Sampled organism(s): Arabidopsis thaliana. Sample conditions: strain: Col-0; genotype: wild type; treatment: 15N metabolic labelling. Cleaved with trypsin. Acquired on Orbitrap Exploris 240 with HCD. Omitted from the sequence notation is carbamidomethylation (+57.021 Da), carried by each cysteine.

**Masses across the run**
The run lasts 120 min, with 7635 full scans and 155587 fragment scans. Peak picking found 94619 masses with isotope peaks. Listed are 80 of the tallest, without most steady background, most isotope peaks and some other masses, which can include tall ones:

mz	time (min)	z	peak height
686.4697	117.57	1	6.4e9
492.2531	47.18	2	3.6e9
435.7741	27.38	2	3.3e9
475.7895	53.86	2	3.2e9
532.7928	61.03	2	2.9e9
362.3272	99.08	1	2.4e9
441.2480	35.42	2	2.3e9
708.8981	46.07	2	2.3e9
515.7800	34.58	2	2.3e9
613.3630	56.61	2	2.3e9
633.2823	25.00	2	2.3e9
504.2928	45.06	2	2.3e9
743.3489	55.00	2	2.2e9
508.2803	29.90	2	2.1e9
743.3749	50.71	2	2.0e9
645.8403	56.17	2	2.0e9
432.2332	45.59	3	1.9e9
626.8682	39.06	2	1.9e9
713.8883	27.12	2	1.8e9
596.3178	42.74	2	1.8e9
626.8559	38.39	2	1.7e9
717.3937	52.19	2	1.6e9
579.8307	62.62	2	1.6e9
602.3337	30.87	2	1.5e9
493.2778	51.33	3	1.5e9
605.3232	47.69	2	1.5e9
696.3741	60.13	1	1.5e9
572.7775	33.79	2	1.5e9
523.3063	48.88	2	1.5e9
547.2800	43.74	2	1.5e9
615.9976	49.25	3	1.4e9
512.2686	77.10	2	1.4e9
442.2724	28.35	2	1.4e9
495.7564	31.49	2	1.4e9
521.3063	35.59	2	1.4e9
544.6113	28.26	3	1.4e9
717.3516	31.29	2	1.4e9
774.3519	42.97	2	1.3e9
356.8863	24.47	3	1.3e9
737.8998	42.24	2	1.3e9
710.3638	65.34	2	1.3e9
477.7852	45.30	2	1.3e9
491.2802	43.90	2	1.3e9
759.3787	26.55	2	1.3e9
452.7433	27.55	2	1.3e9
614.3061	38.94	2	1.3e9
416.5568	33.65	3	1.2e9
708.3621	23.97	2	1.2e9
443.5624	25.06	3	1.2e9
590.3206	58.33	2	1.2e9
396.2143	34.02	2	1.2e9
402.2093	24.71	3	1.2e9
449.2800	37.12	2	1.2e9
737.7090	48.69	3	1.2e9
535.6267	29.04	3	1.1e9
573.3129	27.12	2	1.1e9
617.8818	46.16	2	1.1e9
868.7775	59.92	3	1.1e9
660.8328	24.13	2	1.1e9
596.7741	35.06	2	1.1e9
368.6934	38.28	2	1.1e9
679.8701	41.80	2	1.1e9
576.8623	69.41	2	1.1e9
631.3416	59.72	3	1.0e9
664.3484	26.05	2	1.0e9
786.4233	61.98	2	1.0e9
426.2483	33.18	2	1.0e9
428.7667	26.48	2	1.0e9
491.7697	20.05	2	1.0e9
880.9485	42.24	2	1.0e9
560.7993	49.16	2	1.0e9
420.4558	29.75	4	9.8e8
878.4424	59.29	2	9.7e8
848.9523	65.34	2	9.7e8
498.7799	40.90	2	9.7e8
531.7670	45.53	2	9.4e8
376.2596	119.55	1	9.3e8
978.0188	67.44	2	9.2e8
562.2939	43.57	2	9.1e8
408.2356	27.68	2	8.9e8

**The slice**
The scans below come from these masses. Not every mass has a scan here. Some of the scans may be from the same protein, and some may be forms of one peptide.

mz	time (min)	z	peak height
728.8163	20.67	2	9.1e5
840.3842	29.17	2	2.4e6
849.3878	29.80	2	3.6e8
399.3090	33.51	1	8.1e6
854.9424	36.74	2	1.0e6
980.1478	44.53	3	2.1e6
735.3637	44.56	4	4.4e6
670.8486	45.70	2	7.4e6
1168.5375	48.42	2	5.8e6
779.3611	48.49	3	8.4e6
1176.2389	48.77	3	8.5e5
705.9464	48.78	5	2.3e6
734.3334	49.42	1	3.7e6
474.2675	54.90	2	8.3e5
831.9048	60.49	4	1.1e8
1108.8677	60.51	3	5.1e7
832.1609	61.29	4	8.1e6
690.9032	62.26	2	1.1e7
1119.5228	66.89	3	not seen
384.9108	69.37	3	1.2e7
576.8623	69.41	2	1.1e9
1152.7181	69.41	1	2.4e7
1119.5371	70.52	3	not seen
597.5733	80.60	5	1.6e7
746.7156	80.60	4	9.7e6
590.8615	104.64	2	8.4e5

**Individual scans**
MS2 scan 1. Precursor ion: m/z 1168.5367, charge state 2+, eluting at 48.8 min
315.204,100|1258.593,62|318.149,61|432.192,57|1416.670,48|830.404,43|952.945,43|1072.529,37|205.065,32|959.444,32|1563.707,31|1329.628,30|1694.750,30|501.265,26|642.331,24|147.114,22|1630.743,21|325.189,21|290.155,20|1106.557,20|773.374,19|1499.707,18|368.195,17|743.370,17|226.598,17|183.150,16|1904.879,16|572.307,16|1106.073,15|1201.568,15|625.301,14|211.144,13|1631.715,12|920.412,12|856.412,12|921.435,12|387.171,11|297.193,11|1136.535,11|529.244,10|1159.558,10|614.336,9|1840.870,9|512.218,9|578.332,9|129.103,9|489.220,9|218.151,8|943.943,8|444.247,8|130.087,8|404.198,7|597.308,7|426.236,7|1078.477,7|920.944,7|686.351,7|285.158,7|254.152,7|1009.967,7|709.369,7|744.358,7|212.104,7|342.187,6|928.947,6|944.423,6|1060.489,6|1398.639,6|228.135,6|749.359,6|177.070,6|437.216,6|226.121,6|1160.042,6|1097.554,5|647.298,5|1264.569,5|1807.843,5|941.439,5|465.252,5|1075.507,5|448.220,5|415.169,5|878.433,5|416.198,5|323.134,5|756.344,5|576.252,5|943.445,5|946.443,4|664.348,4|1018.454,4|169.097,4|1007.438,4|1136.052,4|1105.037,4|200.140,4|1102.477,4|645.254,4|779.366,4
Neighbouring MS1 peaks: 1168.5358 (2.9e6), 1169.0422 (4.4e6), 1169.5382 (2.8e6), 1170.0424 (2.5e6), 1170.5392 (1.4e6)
Fragment ions:
129.103: y1-H2O
130.087: y1-NH3
147.114: y1
169.097: PA internal
177.070: a2
183.150: PI-CO internal
200.140: y2-H2O
205.065: b2
211.144: PI internal
212.104: NP internal
218.151: y2
228.135: IN internal
254.152: b3-CH4SO
285.158: GIN internal
290.155: a3
297.193: y3-H2O
315.204: y3
318.149: b3
325.189: INP internal
342.187: PIM internal
368.195: b4-CH4SO
404.198: a4
415.169: b4-NH3
426.236: y4-H2O
432.192: b4
444.247: y4
489.220: PIMM[+15.9949] internal
501.265: y5
512.218: b5-NH3
529.244: b5
572.307: y6
576.252: PIMM[+15.9949]S internal
578.332: b6-CH4SO
614.336: a6
625.301: b6-NH3
642.331: b6
686.351: y7
709.369: b7-CH4SO
743.370: y8
756.344: b7-NH3
773.374: b7
830.404: y9
856.412: b8-CH4SO
920.412: b8
920.944: y19-CH4SO^2
941.439: y10-H2O
943.445: b9-CH4SO
943.943: y19-H2O^2
944.423: y19-NH3^2
952.945: y19^2
959.444: y10
1007.438: b9
1009.967: y20^2
1072.529: y11
1078.477: b10
1136.535: precursor-CH4SO^2
1201.568: y12
1258.593: y13
1329.628: y14
1398.639: y15-H2O
1416.670: y15
1499.707: y16-CH4SO
1563.707: y16
1630.743: y17-CH4SO
1694.750: y17
1807.843: y18
1840.870: y19-CH4SO
1904.879: y19
Leading candidate: M[+15.9949]GINPIMM[+15.9949]SAGELESGNAGEPAK
Confidence: 99%

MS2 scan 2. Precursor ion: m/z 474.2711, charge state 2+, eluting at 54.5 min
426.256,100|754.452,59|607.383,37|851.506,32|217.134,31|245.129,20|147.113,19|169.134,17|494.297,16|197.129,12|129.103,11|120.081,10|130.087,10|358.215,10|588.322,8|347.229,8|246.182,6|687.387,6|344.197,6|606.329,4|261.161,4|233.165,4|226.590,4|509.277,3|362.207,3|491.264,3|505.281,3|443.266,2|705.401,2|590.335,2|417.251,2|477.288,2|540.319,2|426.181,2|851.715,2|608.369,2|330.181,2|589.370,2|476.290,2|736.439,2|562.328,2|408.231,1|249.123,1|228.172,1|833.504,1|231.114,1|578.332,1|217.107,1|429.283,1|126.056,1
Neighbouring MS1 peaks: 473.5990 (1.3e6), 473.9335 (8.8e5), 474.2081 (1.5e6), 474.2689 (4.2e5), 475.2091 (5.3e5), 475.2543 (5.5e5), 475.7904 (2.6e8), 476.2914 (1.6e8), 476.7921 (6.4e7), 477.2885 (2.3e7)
Fragment ions: nothing assigned
Leading candidate: unassigned

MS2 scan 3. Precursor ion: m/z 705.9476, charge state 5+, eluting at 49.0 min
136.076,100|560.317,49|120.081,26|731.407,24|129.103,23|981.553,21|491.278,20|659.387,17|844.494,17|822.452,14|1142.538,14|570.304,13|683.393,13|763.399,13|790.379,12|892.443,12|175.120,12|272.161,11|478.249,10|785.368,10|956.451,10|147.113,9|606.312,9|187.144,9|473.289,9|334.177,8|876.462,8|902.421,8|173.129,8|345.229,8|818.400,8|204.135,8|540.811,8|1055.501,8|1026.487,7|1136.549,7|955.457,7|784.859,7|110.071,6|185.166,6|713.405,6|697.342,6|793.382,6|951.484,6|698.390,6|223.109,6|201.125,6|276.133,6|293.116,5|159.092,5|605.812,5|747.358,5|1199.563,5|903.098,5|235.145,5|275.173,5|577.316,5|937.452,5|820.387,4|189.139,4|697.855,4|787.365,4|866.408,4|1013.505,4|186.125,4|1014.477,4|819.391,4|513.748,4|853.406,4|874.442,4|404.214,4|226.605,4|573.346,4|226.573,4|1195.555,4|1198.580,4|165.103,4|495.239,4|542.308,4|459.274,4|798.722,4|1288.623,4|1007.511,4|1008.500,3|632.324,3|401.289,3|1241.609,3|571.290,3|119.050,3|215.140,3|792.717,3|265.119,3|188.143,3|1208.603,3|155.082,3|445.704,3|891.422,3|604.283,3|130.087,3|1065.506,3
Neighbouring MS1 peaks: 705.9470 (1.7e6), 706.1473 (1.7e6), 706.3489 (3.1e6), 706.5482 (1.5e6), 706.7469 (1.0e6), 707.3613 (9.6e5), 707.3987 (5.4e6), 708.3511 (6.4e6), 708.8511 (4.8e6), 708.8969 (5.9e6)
Fragment ions:
110.071: imm. H
120.081: imm. F
136.076: imm. Y
175.120: y1
186.125: b2
334.177: SVF internal
345.229: y3
473.289: y4
542.308: y5-H2O
560.317: y5
570.304: y15^3
604.283: b6
659.387: y6
790.379: b8
822.452: y7
937.452: b9
951.484: y8
956.451: b27^3
1065.506: b10
1136.549: b11
1288.623: y11
Leading candidate: GKGM[+15.9949]VDSVFQAPMGTGTHHAVLSSYEYVSQGLR
Confidence: 90%

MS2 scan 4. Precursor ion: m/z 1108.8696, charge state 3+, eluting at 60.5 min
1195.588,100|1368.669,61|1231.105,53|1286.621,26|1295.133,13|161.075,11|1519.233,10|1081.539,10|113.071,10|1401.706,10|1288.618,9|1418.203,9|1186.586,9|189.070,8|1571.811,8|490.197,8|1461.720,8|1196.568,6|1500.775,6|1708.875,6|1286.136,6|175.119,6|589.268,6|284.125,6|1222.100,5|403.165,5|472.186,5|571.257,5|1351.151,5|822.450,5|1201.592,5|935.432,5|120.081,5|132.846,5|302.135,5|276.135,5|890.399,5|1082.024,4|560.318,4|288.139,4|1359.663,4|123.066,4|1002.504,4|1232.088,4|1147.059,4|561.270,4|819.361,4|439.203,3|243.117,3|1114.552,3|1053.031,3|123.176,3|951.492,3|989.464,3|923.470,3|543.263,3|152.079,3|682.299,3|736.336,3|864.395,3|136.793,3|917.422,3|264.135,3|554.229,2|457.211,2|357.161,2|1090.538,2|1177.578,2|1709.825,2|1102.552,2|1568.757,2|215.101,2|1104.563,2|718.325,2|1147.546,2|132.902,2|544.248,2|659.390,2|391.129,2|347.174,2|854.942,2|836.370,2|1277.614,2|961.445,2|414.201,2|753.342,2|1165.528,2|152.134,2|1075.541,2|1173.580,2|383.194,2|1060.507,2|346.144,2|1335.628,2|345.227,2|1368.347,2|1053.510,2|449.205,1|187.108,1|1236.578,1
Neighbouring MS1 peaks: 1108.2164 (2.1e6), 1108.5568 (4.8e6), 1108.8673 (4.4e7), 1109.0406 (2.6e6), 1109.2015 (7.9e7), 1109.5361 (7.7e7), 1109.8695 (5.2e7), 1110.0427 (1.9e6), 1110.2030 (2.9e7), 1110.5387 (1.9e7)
Compared with scan 3, the neutral mass is about 201.11 Da lighter. The peaks in common include scan 3's y1, y3, y5, y6, y7, y8 and y11. Shifted by that mass: scan 3's b6 to 403.165 (b4 here), b8 to 589.268 (b6 here), b9 to 736.336 (b7 here), b10 to 864.395 (b8 here), b11 to 935.432 (b9 here).
Fragment ions:
120.081: imm. F
161.075: a2
175.119: y1
187.108: SV internal
189.070: b2
215.101: VD internal
276.135: FQ internal
284.125: VDS-H2O internal
288.139: b3
302.135: VDS internal
345.227: y3
346.144: MVD internal
347.174: FQA internal
357.161: APMG internal
403.165: b4
449.205: DSVF internal
472.186: b5-H2O
490.197: b5
560.318: y5
561.270: a6
571.257: b6-H2O
589.268: b6
659.390: y6
718.325: b7-H2O
736.336: b7
822.450: y7
854.942: y15^2
864.395: b8
917.422: b9-H2O
923.470: y16^2
935.432: b9
951.492: y8
1002.504: y18^2
1053.031: y19^2
1053.510: b21-H2O^2
1081.539: y20^2
1114.552: y9
1147.059: y21^2
1186.586: y22-H2O^2
1195.588: y22^2
1201.592: y10
1222.100: y23-H2O^2
1231.105: y23^2
1286.136: y24-H2O^2
1286.621: y24-NH3^2
1288.618: y11
1295.133: y24^2
1359.663: y25-H2O^2
1368.669: y25^2
1401.706: y12
1418.203: y26^2
1461.720: y27^2
1500.775: y13
1519.233: y28^2
1568.757: y29^2
1571.811: y14
1708.875: y15
Leading candidate: GMVDSVFQAPMGTGTHHAVLSSYEYVSQGLR
Confidence: 99%

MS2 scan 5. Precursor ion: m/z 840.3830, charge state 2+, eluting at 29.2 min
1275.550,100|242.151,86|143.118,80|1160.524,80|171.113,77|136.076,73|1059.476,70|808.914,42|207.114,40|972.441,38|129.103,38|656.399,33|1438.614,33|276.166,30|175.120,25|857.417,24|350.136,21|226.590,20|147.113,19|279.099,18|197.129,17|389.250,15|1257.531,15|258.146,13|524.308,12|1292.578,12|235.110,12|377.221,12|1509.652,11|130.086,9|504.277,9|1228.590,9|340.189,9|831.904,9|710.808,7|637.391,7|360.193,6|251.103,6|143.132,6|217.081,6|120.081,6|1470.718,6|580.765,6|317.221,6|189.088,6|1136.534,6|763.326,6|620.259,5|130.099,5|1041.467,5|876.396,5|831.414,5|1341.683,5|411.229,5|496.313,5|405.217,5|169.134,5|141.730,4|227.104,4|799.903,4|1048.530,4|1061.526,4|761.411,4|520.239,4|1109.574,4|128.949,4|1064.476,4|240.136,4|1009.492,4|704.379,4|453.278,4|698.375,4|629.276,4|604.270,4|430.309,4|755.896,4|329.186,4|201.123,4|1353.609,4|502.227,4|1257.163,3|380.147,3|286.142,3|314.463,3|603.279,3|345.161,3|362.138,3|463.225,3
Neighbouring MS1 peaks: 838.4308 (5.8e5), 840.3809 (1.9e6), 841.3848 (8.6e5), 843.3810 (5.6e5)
Fragment ions:
136.076: imm. Y
143.118: a2
171.113: b2
175.120: y1
189.088: TS internal
207.114: AY-CO internal
217.081: DT internal
235.110: AY internal
242.151: b3
251.103: YD-CO internal
276.166: y2
279.099: YD internal
350.136: AYD internal
362.138: YDT-H2O internal
377.221: a4
380.147: YDT internal
389.250: y3
405.217: b4
502.227: b5-H2O
504.277: y4
520.239: b5
580.765: y10^2
603.279: b6-H2O
629.276: y11-H2O^2
710.808: y12-H2O^2
857.417: y7
972.441: y8
1041.467: y9-H2O
1059.476: y9
1160.524: y10
1257.531: y11-H2O
1275.550: y11
1438.614: y12
1509.652: y13
Leading candidate: GLAYDTSDD[-18.0106]QQDITR
Confidence: 80%
Could also be: anything else - 20%

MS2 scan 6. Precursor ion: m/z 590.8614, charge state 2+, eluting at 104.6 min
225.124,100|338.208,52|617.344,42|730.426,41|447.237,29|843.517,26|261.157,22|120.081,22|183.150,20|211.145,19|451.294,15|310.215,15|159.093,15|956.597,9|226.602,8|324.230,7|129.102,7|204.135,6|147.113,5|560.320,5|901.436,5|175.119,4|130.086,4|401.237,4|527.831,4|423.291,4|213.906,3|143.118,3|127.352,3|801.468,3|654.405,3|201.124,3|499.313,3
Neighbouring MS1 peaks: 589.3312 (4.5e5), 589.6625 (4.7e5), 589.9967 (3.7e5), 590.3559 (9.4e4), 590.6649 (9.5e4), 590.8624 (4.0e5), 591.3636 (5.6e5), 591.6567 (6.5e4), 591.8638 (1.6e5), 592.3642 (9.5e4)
Fragment ions:
129.102: y1-H2O
130.086: y1-NH3
147.113: y1
159.093: imm. W
183.150: PL-CO internal
204.135: y2
211.145: PL internal
225.124: b2
261.157: y3
310.215: a3
324.230: PLI internal
338.208: b3
447.237: y4
451.294: b4
560.320: y5
617.344: y6
730.426: y7
843.517: y8
956.597: y9
Leading candidate: [+27.9949]-VPLILGIWGGK
Confidence: 90%

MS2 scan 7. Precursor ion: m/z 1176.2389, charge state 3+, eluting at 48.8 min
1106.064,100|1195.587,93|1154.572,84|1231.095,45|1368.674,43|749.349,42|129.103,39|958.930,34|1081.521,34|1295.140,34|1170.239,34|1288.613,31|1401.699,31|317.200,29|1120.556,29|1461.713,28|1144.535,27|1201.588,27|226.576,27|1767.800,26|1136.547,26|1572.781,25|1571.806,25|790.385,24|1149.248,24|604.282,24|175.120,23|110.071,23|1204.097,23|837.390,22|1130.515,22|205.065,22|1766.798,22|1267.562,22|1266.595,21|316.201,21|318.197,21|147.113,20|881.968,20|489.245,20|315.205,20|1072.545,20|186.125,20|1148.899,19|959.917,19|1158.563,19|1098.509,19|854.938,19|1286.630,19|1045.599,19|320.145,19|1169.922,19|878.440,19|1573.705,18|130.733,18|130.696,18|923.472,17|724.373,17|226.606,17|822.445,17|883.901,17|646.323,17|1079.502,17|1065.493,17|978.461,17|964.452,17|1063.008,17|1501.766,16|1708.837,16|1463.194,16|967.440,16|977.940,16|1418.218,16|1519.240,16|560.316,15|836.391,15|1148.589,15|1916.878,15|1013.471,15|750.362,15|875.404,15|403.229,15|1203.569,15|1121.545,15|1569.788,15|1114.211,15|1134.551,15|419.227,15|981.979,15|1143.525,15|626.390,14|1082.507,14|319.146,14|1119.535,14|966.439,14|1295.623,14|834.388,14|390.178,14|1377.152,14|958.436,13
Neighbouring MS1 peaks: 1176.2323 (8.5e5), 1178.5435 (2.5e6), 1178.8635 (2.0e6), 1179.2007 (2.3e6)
Fragment ions:
110.071: imm. H
175.120: y1
186.125: b2
390.178: b4
489.245: b5
560.316: y5
604.282: b6
790.385: b8
822.445: y7
854.938: y15^2
923.472: y16^2
977.940: b19^2
1013.471: b20^2
1063.008: b21^2
1065.493: b10
1072.545: y20-H2O^2
1081.521: y20^2
1119.535: b22^2
1136.547: b11
1154.572: precursor-CH4SO^3
1170.239: precursor-NH3^3
1195.587: y22^2
1201.588: y10
1231.095: y23^2
1286.630: y24-NH3^2
1288.613: y11
1295.140: y24^2
1368.674: y25^2
1401.699: y12
1418.218: y26^2
1461.713: y27^2
1519.240: y28^2
1571.806: y14
1708.837: y15
Leading candidate: GKGM[+15.9949]VDSVFQAPMGTGTHHAVLSSYEYVSQGLR isolated at M+1
Confidence: 99%

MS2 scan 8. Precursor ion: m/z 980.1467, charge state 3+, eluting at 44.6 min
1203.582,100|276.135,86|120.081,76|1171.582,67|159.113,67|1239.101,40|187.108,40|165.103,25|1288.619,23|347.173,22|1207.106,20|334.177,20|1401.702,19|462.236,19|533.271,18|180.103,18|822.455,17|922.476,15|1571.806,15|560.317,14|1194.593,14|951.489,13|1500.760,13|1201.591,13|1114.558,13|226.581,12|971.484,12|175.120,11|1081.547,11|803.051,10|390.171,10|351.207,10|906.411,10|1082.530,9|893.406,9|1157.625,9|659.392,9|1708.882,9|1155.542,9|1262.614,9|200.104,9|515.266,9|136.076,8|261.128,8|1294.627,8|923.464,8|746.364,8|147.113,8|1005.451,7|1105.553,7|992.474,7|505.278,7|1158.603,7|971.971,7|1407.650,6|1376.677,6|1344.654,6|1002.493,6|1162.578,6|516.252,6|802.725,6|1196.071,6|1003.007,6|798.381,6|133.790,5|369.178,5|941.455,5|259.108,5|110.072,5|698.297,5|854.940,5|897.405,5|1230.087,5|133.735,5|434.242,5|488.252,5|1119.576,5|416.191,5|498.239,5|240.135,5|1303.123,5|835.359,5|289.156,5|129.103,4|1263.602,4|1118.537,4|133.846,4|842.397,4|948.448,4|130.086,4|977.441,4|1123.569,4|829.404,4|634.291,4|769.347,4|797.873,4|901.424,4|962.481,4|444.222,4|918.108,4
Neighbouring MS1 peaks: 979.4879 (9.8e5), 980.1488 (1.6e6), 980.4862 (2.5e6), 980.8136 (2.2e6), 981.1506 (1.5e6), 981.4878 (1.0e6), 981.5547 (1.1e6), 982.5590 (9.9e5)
Compared with scan 3, the neutral mass is about 587.28 Da lighter. Recurring here: scan 3's y1, y5, y6, y7, y8 and y11.
Fragment ions:
110.072: imm. H
120.081: imm. F
136.076: imm. Y
159.113: a2
175.120: y1
187.108: b2
200.104: QA internal
276.135: FQ internal
334.177: b3
347.173: FQA internal
434.242: a4
444.222: b4-H2O
462.236: b4
505.278: a5
515.266: b5-H2O
516.252: b5-NH3
533.271: b5
560.317: y5
659.392: y6
822.455: y7
854.940: y15^2
918.108: y25^3
923.464: y16^2
951.489: y8
1002.493: y18^2
1081.547: y20^2
1114.558: y9
1171.582: y22-CH4SO^2
1194.593: y22-H2O^2
1201.591: y10
1203.582: y22^2
1207.106: y23-CH4SO^2
1230.087: y23-H2O^2
1239.101: y23^2
1288.619: y11
1294.627: y24-NH3^2
1303.123: y24^2
1376.677: y25^2
1401.702: y12
1500.760: y13
1571.806: y14
1708.882: y15
Leading candidate: SVFQAPM[+15.9949]GTGTHHAVLSSYEYVSQGLR
Confidence: 95%

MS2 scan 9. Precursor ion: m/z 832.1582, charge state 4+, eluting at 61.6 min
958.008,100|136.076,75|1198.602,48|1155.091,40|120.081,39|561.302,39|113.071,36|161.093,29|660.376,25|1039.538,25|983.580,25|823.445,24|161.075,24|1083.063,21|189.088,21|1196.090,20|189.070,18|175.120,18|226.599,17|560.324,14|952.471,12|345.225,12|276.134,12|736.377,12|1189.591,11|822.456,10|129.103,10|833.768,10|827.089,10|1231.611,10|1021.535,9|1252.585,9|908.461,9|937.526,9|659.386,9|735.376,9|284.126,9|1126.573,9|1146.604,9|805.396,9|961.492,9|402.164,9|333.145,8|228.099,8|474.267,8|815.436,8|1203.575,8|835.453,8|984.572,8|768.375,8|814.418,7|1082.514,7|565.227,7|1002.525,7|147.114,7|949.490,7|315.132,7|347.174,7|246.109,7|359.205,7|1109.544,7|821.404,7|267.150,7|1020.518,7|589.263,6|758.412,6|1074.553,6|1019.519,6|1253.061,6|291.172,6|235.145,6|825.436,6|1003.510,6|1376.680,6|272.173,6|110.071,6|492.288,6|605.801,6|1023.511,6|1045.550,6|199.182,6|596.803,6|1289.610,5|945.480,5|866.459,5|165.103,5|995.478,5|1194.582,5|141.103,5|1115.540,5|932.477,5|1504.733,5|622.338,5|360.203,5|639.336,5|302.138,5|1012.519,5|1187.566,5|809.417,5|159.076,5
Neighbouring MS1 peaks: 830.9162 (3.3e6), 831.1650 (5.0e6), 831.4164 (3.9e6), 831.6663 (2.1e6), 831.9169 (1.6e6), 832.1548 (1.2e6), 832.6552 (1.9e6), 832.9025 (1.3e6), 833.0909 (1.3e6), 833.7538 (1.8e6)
Compared with scan 4, the neutral mass is about 1.02 Da heavier. The peaks in common include scan 4's b2, b6, y1 and y3. Shifted by that mass, divided by the ion's charge: that scan's y11 to 1289.610, y22^2 to 1196.090, y23^2 to 1231.611.
Fragment ions:
110.071: imm. H
120.081: imm. F
136.076: imm. Y
161.075: a2
175.120: y1
189.070: b2
284.126: VDS-H2O internal
302.138: VDS internal
345.225: y3
347.174: FQA internal
474.267: y4
561.302: y5
589.263: b6
660.376: y6
821.404: y23^3
823.445: y7
952.471: y8
1115.540: y9
1187.566: b23^2
1196.090: y22^2
1231.611: y23^2
1289.610: y11
Leading candidate: GMVDSVFQAPMGTGTHHAVLSSYEYVSQ[+0.9840]GLR
Confidence: 90%

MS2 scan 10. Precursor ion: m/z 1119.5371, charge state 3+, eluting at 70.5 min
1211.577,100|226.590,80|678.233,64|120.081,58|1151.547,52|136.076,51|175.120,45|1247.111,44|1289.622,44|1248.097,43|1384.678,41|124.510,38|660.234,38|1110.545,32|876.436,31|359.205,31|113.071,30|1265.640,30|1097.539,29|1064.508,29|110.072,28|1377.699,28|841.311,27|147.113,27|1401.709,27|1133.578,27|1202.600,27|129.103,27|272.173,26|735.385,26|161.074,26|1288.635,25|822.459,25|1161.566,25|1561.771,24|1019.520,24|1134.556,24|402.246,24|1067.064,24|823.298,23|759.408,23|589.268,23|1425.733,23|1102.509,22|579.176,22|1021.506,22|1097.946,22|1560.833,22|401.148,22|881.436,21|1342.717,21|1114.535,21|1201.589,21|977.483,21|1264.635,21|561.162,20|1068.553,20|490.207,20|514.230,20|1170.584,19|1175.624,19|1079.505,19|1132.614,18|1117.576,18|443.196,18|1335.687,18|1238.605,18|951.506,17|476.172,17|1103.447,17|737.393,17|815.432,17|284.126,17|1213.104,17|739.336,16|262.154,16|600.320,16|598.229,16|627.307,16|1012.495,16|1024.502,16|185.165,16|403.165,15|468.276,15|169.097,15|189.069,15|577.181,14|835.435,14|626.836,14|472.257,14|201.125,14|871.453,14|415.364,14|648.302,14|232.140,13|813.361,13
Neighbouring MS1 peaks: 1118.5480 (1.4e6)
Fragment ions:
110.072: imm. H
120.081: imm. F
136.076: imm. Y
161.074: a2
175.120: y1
189.069: b2
403.165: b4
589.268: b6
822.459: y7
951.506: y8
1097.539: y9-NH3
1114.535: y9
1201.589: y10
1202.600: y10 13C
1211.577: y22^2
1238.605: y23-NH3^2
1247.111: y23^2
1288.635: y11
1384.678: y25^2
1401.709: y12
Leading candidate: GMVDSVFQAP[+15.9949]M[+15.9949]GTGTHHAVLSSYEYVSQGLR
Confidence: 15%
Could also be: GMVDSVFQAPM[+15.9949]GTGTHH[+15.9949]AVLSSYEYVSQGLR - 10%; GMVDSVFQAPM[+15.9949]GTGTH[+15.9949]HAVLSSYEYVSQGLR - 10%; anything else - 65%

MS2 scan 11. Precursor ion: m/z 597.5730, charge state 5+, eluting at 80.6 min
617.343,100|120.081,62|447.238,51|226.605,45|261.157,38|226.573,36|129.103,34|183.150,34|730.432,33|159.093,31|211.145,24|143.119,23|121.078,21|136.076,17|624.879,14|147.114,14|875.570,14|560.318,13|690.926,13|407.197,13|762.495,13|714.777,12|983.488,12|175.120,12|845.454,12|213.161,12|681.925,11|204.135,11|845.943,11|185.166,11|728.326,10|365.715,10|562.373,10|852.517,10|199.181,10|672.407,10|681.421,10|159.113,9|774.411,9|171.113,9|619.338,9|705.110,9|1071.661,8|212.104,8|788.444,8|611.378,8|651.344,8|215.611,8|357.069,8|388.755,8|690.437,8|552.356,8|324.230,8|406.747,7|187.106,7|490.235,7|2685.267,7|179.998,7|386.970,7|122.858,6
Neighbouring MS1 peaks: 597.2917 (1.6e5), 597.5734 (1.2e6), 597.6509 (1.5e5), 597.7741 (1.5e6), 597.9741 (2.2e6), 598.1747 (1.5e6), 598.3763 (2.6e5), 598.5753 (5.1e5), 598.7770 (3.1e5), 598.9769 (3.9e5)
Relative to scan 6, the neutral mass is about 1803.12 Da heavier. Recurring here: that scan's y1, y2, y3, y4, y5, y6 and y7.
Fragment ions:
120.081: imm. F
129.103: y1-H2O
143.119: LG-CO internal
147.114: y1
159.093: imm. W
171.113: LG internal
183.150: LP-CO internal
185.166: a2
187.106: y2-NH3
204.135: y2
211.145: LP internal
212.104: PN internal
213.161: b2
215.611: y4-NH3^2
261.157: y3
324.230: PLI internal
365.715: y7^2
447.238: y4
552.356: PNIKV internal
560.318: y5
562.373: b5
611.378: b16^3
617.343: y6
624.879: b11-H2O^2
681.421: b12-H2O^2
681.925: b12-H2O^2 13C
690.437: b12^2
730.432: y7
852.517: b15^2
Leading candidate: LVVHITKNFLTLPNIKVPLILGIWGGK
Confidence: 90%

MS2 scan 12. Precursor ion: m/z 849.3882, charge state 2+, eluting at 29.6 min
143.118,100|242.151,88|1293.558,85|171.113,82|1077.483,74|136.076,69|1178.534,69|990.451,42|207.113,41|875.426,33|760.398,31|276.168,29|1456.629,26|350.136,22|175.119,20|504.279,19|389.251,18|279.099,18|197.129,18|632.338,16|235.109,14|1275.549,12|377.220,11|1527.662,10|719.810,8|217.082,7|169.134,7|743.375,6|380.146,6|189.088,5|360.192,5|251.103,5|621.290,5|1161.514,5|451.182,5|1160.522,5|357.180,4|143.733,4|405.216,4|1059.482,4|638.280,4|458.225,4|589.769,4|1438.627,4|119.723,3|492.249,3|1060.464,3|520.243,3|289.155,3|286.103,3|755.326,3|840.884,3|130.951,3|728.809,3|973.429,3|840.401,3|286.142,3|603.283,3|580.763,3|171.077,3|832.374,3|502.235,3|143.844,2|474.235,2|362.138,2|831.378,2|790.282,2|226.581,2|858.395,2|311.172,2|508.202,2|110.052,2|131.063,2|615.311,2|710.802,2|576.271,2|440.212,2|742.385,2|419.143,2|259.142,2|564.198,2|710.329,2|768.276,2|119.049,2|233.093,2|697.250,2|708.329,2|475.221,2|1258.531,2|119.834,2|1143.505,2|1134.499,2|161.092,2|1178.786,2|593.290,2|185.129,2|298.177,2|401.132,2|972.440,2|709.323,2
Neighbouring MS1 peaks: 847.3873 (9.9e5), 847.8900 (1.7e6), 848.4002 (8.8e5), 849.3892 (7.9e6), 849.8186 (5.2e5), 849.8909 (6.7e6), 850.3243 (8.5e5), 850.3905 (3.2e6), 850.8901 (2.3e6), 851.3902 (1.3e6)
Fragment ions:
136.076: imm. Y
143.118: a2
161.092: TS-CO internal
171.077: TS-H2O internal
171.113: b2
175.119: y1
185.129: LA internal
189.088: TS internal
207.113: AY-CO internal
217.082: DT internal
235.109: AY internal
242.151: b3
251.103: YD-CO internal
259.142: y2-NH3
276.168: y2
279.099: YD internal
350.136: AYD internal
357.180: QDI internal
362.138: YDT-H2O internal
377.220: a4
380.146: YDT internal
389.251: y3
405.216: b4
419.143: DTSD internal
451.182: AYDT internal
458.225: QDIT internal
492.249: a5
502.235: b5-H2O
504.279: y4
520.243: b5
580.763: y10-H2O^2
589.769: y10^2
603.283: b6-H2O
615.311: y5-NH3
621.290: b6
632.338: y5
638.280: y11-H2O^2
708.329: b7
719.810: y12-H2O^2
728.809: y12^2
742.385: y6-H2O
743.375: y6-NH3
755.326: y13-H2O^2
760.398: y6
858.395: y7-NH3
875.426: y7
972.440: y8-H2O
973.429: y8-NH3
990.451: y8
1059.482: y9-H2O
1060.464: y9-NH3
1077.483: y9
1160.522: y10-H2O
1161.514: y10-NH3
1178.534: y10
1275.549: y11-H2O
1293.558: y11
1456.629: y12
1527.662: y13
Leading candidate: GLAYDTSDDQQDITR
Confidence: 99%

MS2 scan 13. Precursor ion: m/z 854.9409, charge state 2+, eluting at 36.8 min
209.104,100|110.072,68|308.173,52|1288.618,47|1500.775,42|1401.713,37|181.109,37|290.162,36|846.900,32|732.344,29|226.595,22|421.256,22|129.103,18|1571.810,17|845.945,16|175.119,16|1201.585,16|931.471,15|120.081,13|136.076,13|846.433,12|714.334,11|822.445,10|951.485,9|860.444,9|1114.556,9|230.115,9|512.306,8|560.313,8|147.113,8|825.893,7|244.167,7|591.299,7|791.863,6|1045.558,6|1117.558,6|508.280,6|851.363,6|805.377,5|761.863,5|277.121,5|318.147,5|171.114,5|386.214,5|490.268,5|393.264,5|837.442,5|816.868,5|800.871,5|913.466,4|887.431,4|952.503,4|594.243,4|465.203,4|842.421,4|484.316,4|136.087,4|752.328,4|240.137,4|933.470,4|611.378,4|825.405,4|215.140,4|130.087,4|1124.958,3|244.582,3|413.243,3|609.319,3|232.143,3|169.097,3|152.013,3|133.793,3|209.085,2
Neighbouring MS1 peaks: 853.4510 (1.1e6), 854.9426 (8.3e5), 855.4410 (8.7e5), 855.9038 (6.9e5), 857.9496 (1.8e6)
Compared with scan 4, this peptide measures about 1615.72 Da lighter. Shared peaks include that scan's y7, y8, y9, y10, y11, y12, y13 and y14.
Fragment ions:
110.072: imm. H
136.076: imm. Y
171.114: AV internal
175.119: y1
181.109: a2
209.104: b2
290.162: b3-H2O
308.173: b3
393.264: a4
421.256: b4
508.280: b5
560.313: y5
822.445: y7
845.945: precursor-H2O^2
846.433: precursor-NH3^2
887.431: b8
933.470: y8-H2O
951.485: y8
1114.556: y9
1201.585: y10
1288.618: y11
1401.713: y12
1500.775: y13
1571.810: y14
Leading candidate: HAVLSSYEYVSQGLR
Confidence: 99%

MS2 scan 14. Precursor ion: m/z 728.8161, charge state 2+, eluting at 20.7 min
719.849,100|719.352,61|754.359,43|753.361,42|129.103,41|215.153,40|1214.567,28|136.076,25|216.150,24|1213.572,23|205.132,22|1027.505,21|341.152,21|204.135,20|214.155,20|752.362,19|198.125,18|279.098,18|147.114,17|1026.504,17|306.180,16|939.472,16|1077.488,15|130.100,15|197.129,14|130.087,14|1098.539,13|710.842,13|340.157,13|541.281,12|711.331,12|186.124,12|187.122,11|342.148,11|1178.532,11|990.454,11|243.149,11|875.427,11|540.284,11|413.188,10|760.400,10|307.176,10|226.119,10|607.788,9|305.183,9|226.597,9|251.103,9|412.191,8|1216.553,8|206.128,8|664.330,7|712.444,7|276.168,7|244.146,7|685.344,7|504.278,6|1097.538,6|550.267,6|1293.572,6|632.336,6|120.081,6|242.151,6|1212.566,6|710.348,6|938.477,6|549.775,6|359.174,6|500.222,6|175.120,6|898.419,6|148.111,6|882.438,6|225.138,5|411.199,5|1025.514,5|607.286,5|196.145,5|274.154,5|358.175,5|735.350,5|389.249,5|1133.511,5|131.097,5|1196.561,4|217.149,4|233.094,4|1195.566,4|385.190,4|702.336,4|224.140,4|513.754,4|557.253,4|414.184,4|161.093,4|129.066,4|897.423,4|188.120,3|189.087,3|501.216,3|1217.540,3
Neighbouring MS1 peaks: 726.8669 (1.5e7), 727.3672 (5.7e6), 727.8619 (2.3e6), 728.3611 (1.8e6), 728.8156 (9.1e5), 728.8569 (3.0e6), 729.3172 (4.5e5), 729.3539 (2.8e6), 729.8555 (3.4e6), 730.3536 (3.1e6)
Relative to scan 12, this peptide measures about 241.14 Da lighter. The peaks in common include scan 12's y4, y5, y6, y7, y8, y9, y10 and y11. Shifted by that mass: scan 12's b5 to 279.098 (b2 here).
Fragment ions:
136.076: imm. Y
175.120: y1
251.103: a2
276.168: y2
279.098: b2
389.249: y3
504.278: y4
632.336: y5
760.400: y6
875.427: y7
990.454: y8
1077.488: y9
1178.532: y10
1293.572: y11
Leading candidate: YDTSDDQQDITR
Confidence: 90%

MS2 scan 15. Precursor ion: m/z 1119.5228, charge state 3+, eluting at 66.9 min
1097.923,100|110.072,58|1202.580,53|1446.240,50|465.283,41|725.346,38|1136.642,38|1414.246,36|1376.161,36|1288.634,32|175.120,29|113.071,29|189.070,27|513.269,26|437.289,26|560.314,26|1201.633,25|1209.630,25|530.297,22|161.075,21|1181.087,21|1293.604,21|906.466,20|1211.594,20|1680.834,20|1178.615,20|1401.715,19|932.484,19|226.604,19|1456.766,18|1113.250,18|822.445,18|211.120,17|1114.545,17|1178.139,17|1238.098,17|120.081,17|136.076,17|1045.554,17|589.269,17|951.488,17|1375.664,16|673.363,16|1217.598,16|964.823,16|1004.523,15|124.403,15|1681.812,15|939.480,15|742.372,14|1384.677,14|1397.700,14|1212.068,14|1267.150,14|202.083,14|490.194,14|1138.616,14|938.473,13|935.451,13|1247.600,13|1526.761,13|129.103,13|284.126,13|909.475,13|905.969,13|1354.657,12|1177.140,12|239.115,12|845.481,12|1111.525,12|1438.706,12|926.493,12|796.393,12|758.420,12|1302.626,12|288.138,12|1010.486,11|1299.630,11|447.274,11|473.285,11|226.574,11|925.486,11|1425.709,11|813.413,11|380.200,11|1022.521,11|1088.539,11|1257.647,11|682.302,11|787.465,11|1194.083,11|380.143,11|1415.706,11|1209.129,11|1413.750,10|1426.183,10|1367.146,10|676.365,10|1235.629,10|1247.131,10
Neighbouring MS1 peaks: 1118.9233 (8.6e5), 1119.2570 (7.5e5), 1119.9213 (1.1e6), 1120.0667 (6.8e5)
Fragment ions:
110.072: imm. H
120.081: imm. F
136.076: imm. Y
161.075: a2
175.120: y1
189.070: b2
288.138: b3
473.285: y4
490.194: b5
560.314: y5
589.269: b6
742.372: y13-NH3^2
822.445: y7
951.488: y8
1010.486: y18^2
1114.545: y9
1202.580: y22-H2O^2
1211.594: y22^2
1238.098: y23-H2O^2
1288.634: y11
1302.626: y24-NH3^2
1375.664: y25-H2O^2
1376.161: y25-NH3^2
1384.677: y25^2
1401.715: y12
Leading candidate: GMVDSVFQAPM[+15.9949]GTGTH[+15.9949]HAVLSSYEYVSQGLR
Confidence: 15%
Could also be: GMVDSVFQAPM[+15.9949]GTGTHH[+15.9949]AVLSSYEYVSQGLR - 15%; anything else - 70%

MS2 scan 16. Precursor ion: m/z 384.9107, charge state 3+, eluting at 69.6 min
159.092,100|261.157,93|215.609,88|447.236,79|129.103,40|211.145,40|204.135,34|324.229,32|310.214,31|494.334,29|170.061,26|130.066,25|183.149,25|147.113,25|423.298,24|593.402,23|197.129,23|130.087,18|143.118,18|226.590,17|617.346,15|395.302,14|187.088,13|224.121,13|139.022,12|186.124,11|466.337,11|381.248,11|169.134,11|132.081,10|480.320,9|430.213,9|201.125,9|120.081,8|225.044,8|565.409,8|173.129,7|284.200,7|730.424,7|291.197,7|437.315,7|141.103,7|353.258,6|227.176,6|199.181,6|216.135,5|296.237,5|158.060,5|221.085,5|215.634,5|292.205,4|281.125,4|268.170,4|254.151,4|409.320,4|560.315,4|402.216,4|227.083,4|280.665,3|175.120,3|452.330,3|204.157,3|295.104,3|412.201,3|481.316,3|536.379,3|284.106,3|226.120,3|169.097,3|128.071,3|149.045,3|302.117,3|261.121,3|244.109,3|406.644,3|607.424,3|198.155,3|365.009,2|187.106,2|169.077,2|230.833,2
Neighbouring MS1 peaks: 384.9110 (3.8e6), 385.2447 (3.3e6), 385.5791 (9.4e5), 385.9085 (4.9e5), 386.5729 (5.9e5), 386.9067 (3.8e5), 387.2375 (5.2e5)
Relative to scan 6, this peptide measures about 28.00 Da lighter. Recurring here: that scan's y1, y2, y3, y4, y5, y6 and y7. Shifted by that mass: scan 6's b2 to 197.129, b3 to 310.214, b4 to 423.298.
Fragment ions:
129.103: y1-H2O
130.087: y1-NH3
147.113: y1
159.092: imm. W
169.134: a2
183.149: PL-CO internal
186.124: y2-H2O
187.106: y2-NH3
197.129: b2
199.181: LI-CO internal
204.135: y2
211.145: PL internal
215.609: y4-NH3^2
224.121: y4^2
227.176: LI internal
244.109: WG internal
261.157: y3
280.665: y5^2
284.200: ILG internal
292.205: b3-H2O
310.214: b3
324.229: PLI internal
395.302: a4
423.298: b4
430.213: y4-NH3
437.315: PLIL internal
447.236: y4
494.334: PLILG internal
536.379: b5
560.315: y5
565.409: a6
593.402: b6
617.346: y6
730.424: y7
Leading candidate: VPLILGIWGGK
Confidence: 99%

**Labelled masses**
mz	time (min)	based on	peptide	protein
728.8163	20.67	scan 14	YDTSDDQQDITR	RCA
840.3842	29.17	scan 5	GLAYDTSDD[-18.0106]QQDITR (uncertain)	RCA, if the peptide is right
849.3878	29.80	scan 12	GLAYDTSDDQQDITR	RCA
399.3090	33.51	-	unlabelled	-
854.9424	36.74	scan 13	HAVLSSYEYVSQGLR	RCA
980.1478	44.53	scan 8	SVFQAPM[+15.9949]GTGTHHAVLSSYEYVSQGLR	RCA
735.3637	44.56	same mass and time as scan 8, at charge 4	SVFQAPM[+15.9949]GTGTHHAVLSSYEYVSQGLR	RCA
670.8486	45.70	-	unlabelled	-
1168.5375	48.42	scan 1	M[+15.9949]GINPIMM[+15.9949]SAGELESGNAGEPAK	RCA
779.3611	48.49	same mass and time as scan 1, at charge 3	M[+15.9949]GINPIMM[+15.9949]SAGELESGNAGEPAK	RCA
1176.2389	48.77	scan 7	GKGM[+15.9949]VDSVFQAPMGTGTHHAVLSSYEYVSQGLR isolated at M+1	RCA
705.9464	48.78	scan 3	GKGM[+15.9949]VDSVFQAPMGTGTHHAVLSSYEYVSQGLR	RCA
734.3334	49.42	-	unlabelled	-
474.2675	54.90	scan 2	unlabelled	-
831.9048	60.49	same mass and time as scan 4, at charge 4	GMVDSVFQAPMGTGTHHAVLSSYEYVSQGLR	RCA
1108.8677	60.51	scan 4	GMVDSVFQAPMGTGTHHAVLSSYEYVSQGLR	RCA
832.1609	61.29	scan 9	GMVDSVFQAPMGTGTHHAVLSSYEYVSQ[+0.9840]GLR	RCA
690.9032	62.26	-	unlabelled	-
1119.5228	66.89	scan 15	GMVDSVFQAPM[+15.9949]GTGTH[+15.9949]HAVLSSYEYVSQGLR (only a guess)	RCA, if the peptide is right
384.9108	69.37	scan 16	VPLILGIWGGK	RCA
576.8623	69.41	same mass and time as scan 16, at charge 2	VPLILGIWGGK	RCA
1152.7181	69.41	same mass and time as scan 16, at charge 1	VPLILGIWGGK	RCA
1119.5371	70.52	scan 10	GMVDSVFQAP[+15.9949]M[+15.9949]GTGTHHAVLSSYEYVSQGLR (only a guess)	RCA, if the peptide is right
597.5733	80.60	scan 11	LVVHITKNFLTLPNIKVPLILGIWGGK	RCA
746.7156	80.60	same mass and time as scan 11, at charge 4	LVVHITKNFLTLPNIKVPLILGIWGGK	RCA
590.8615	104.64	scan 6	[+27.9949]-VPLILGIWGGK	RCA

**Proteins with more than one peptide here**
- Scans 1, 3, 4, 6, 7, 8, 9, 11, 12, 13, 14 and 16: 9 peptides of Ribulose bisphosphate carboxylase/oxygenase activase, chloroplastic (RCA, P10896). These scans cover residues 73-120, 141-167 and 182-204 of its 474 residues. Scans 5, 10 and 15 may belong here too.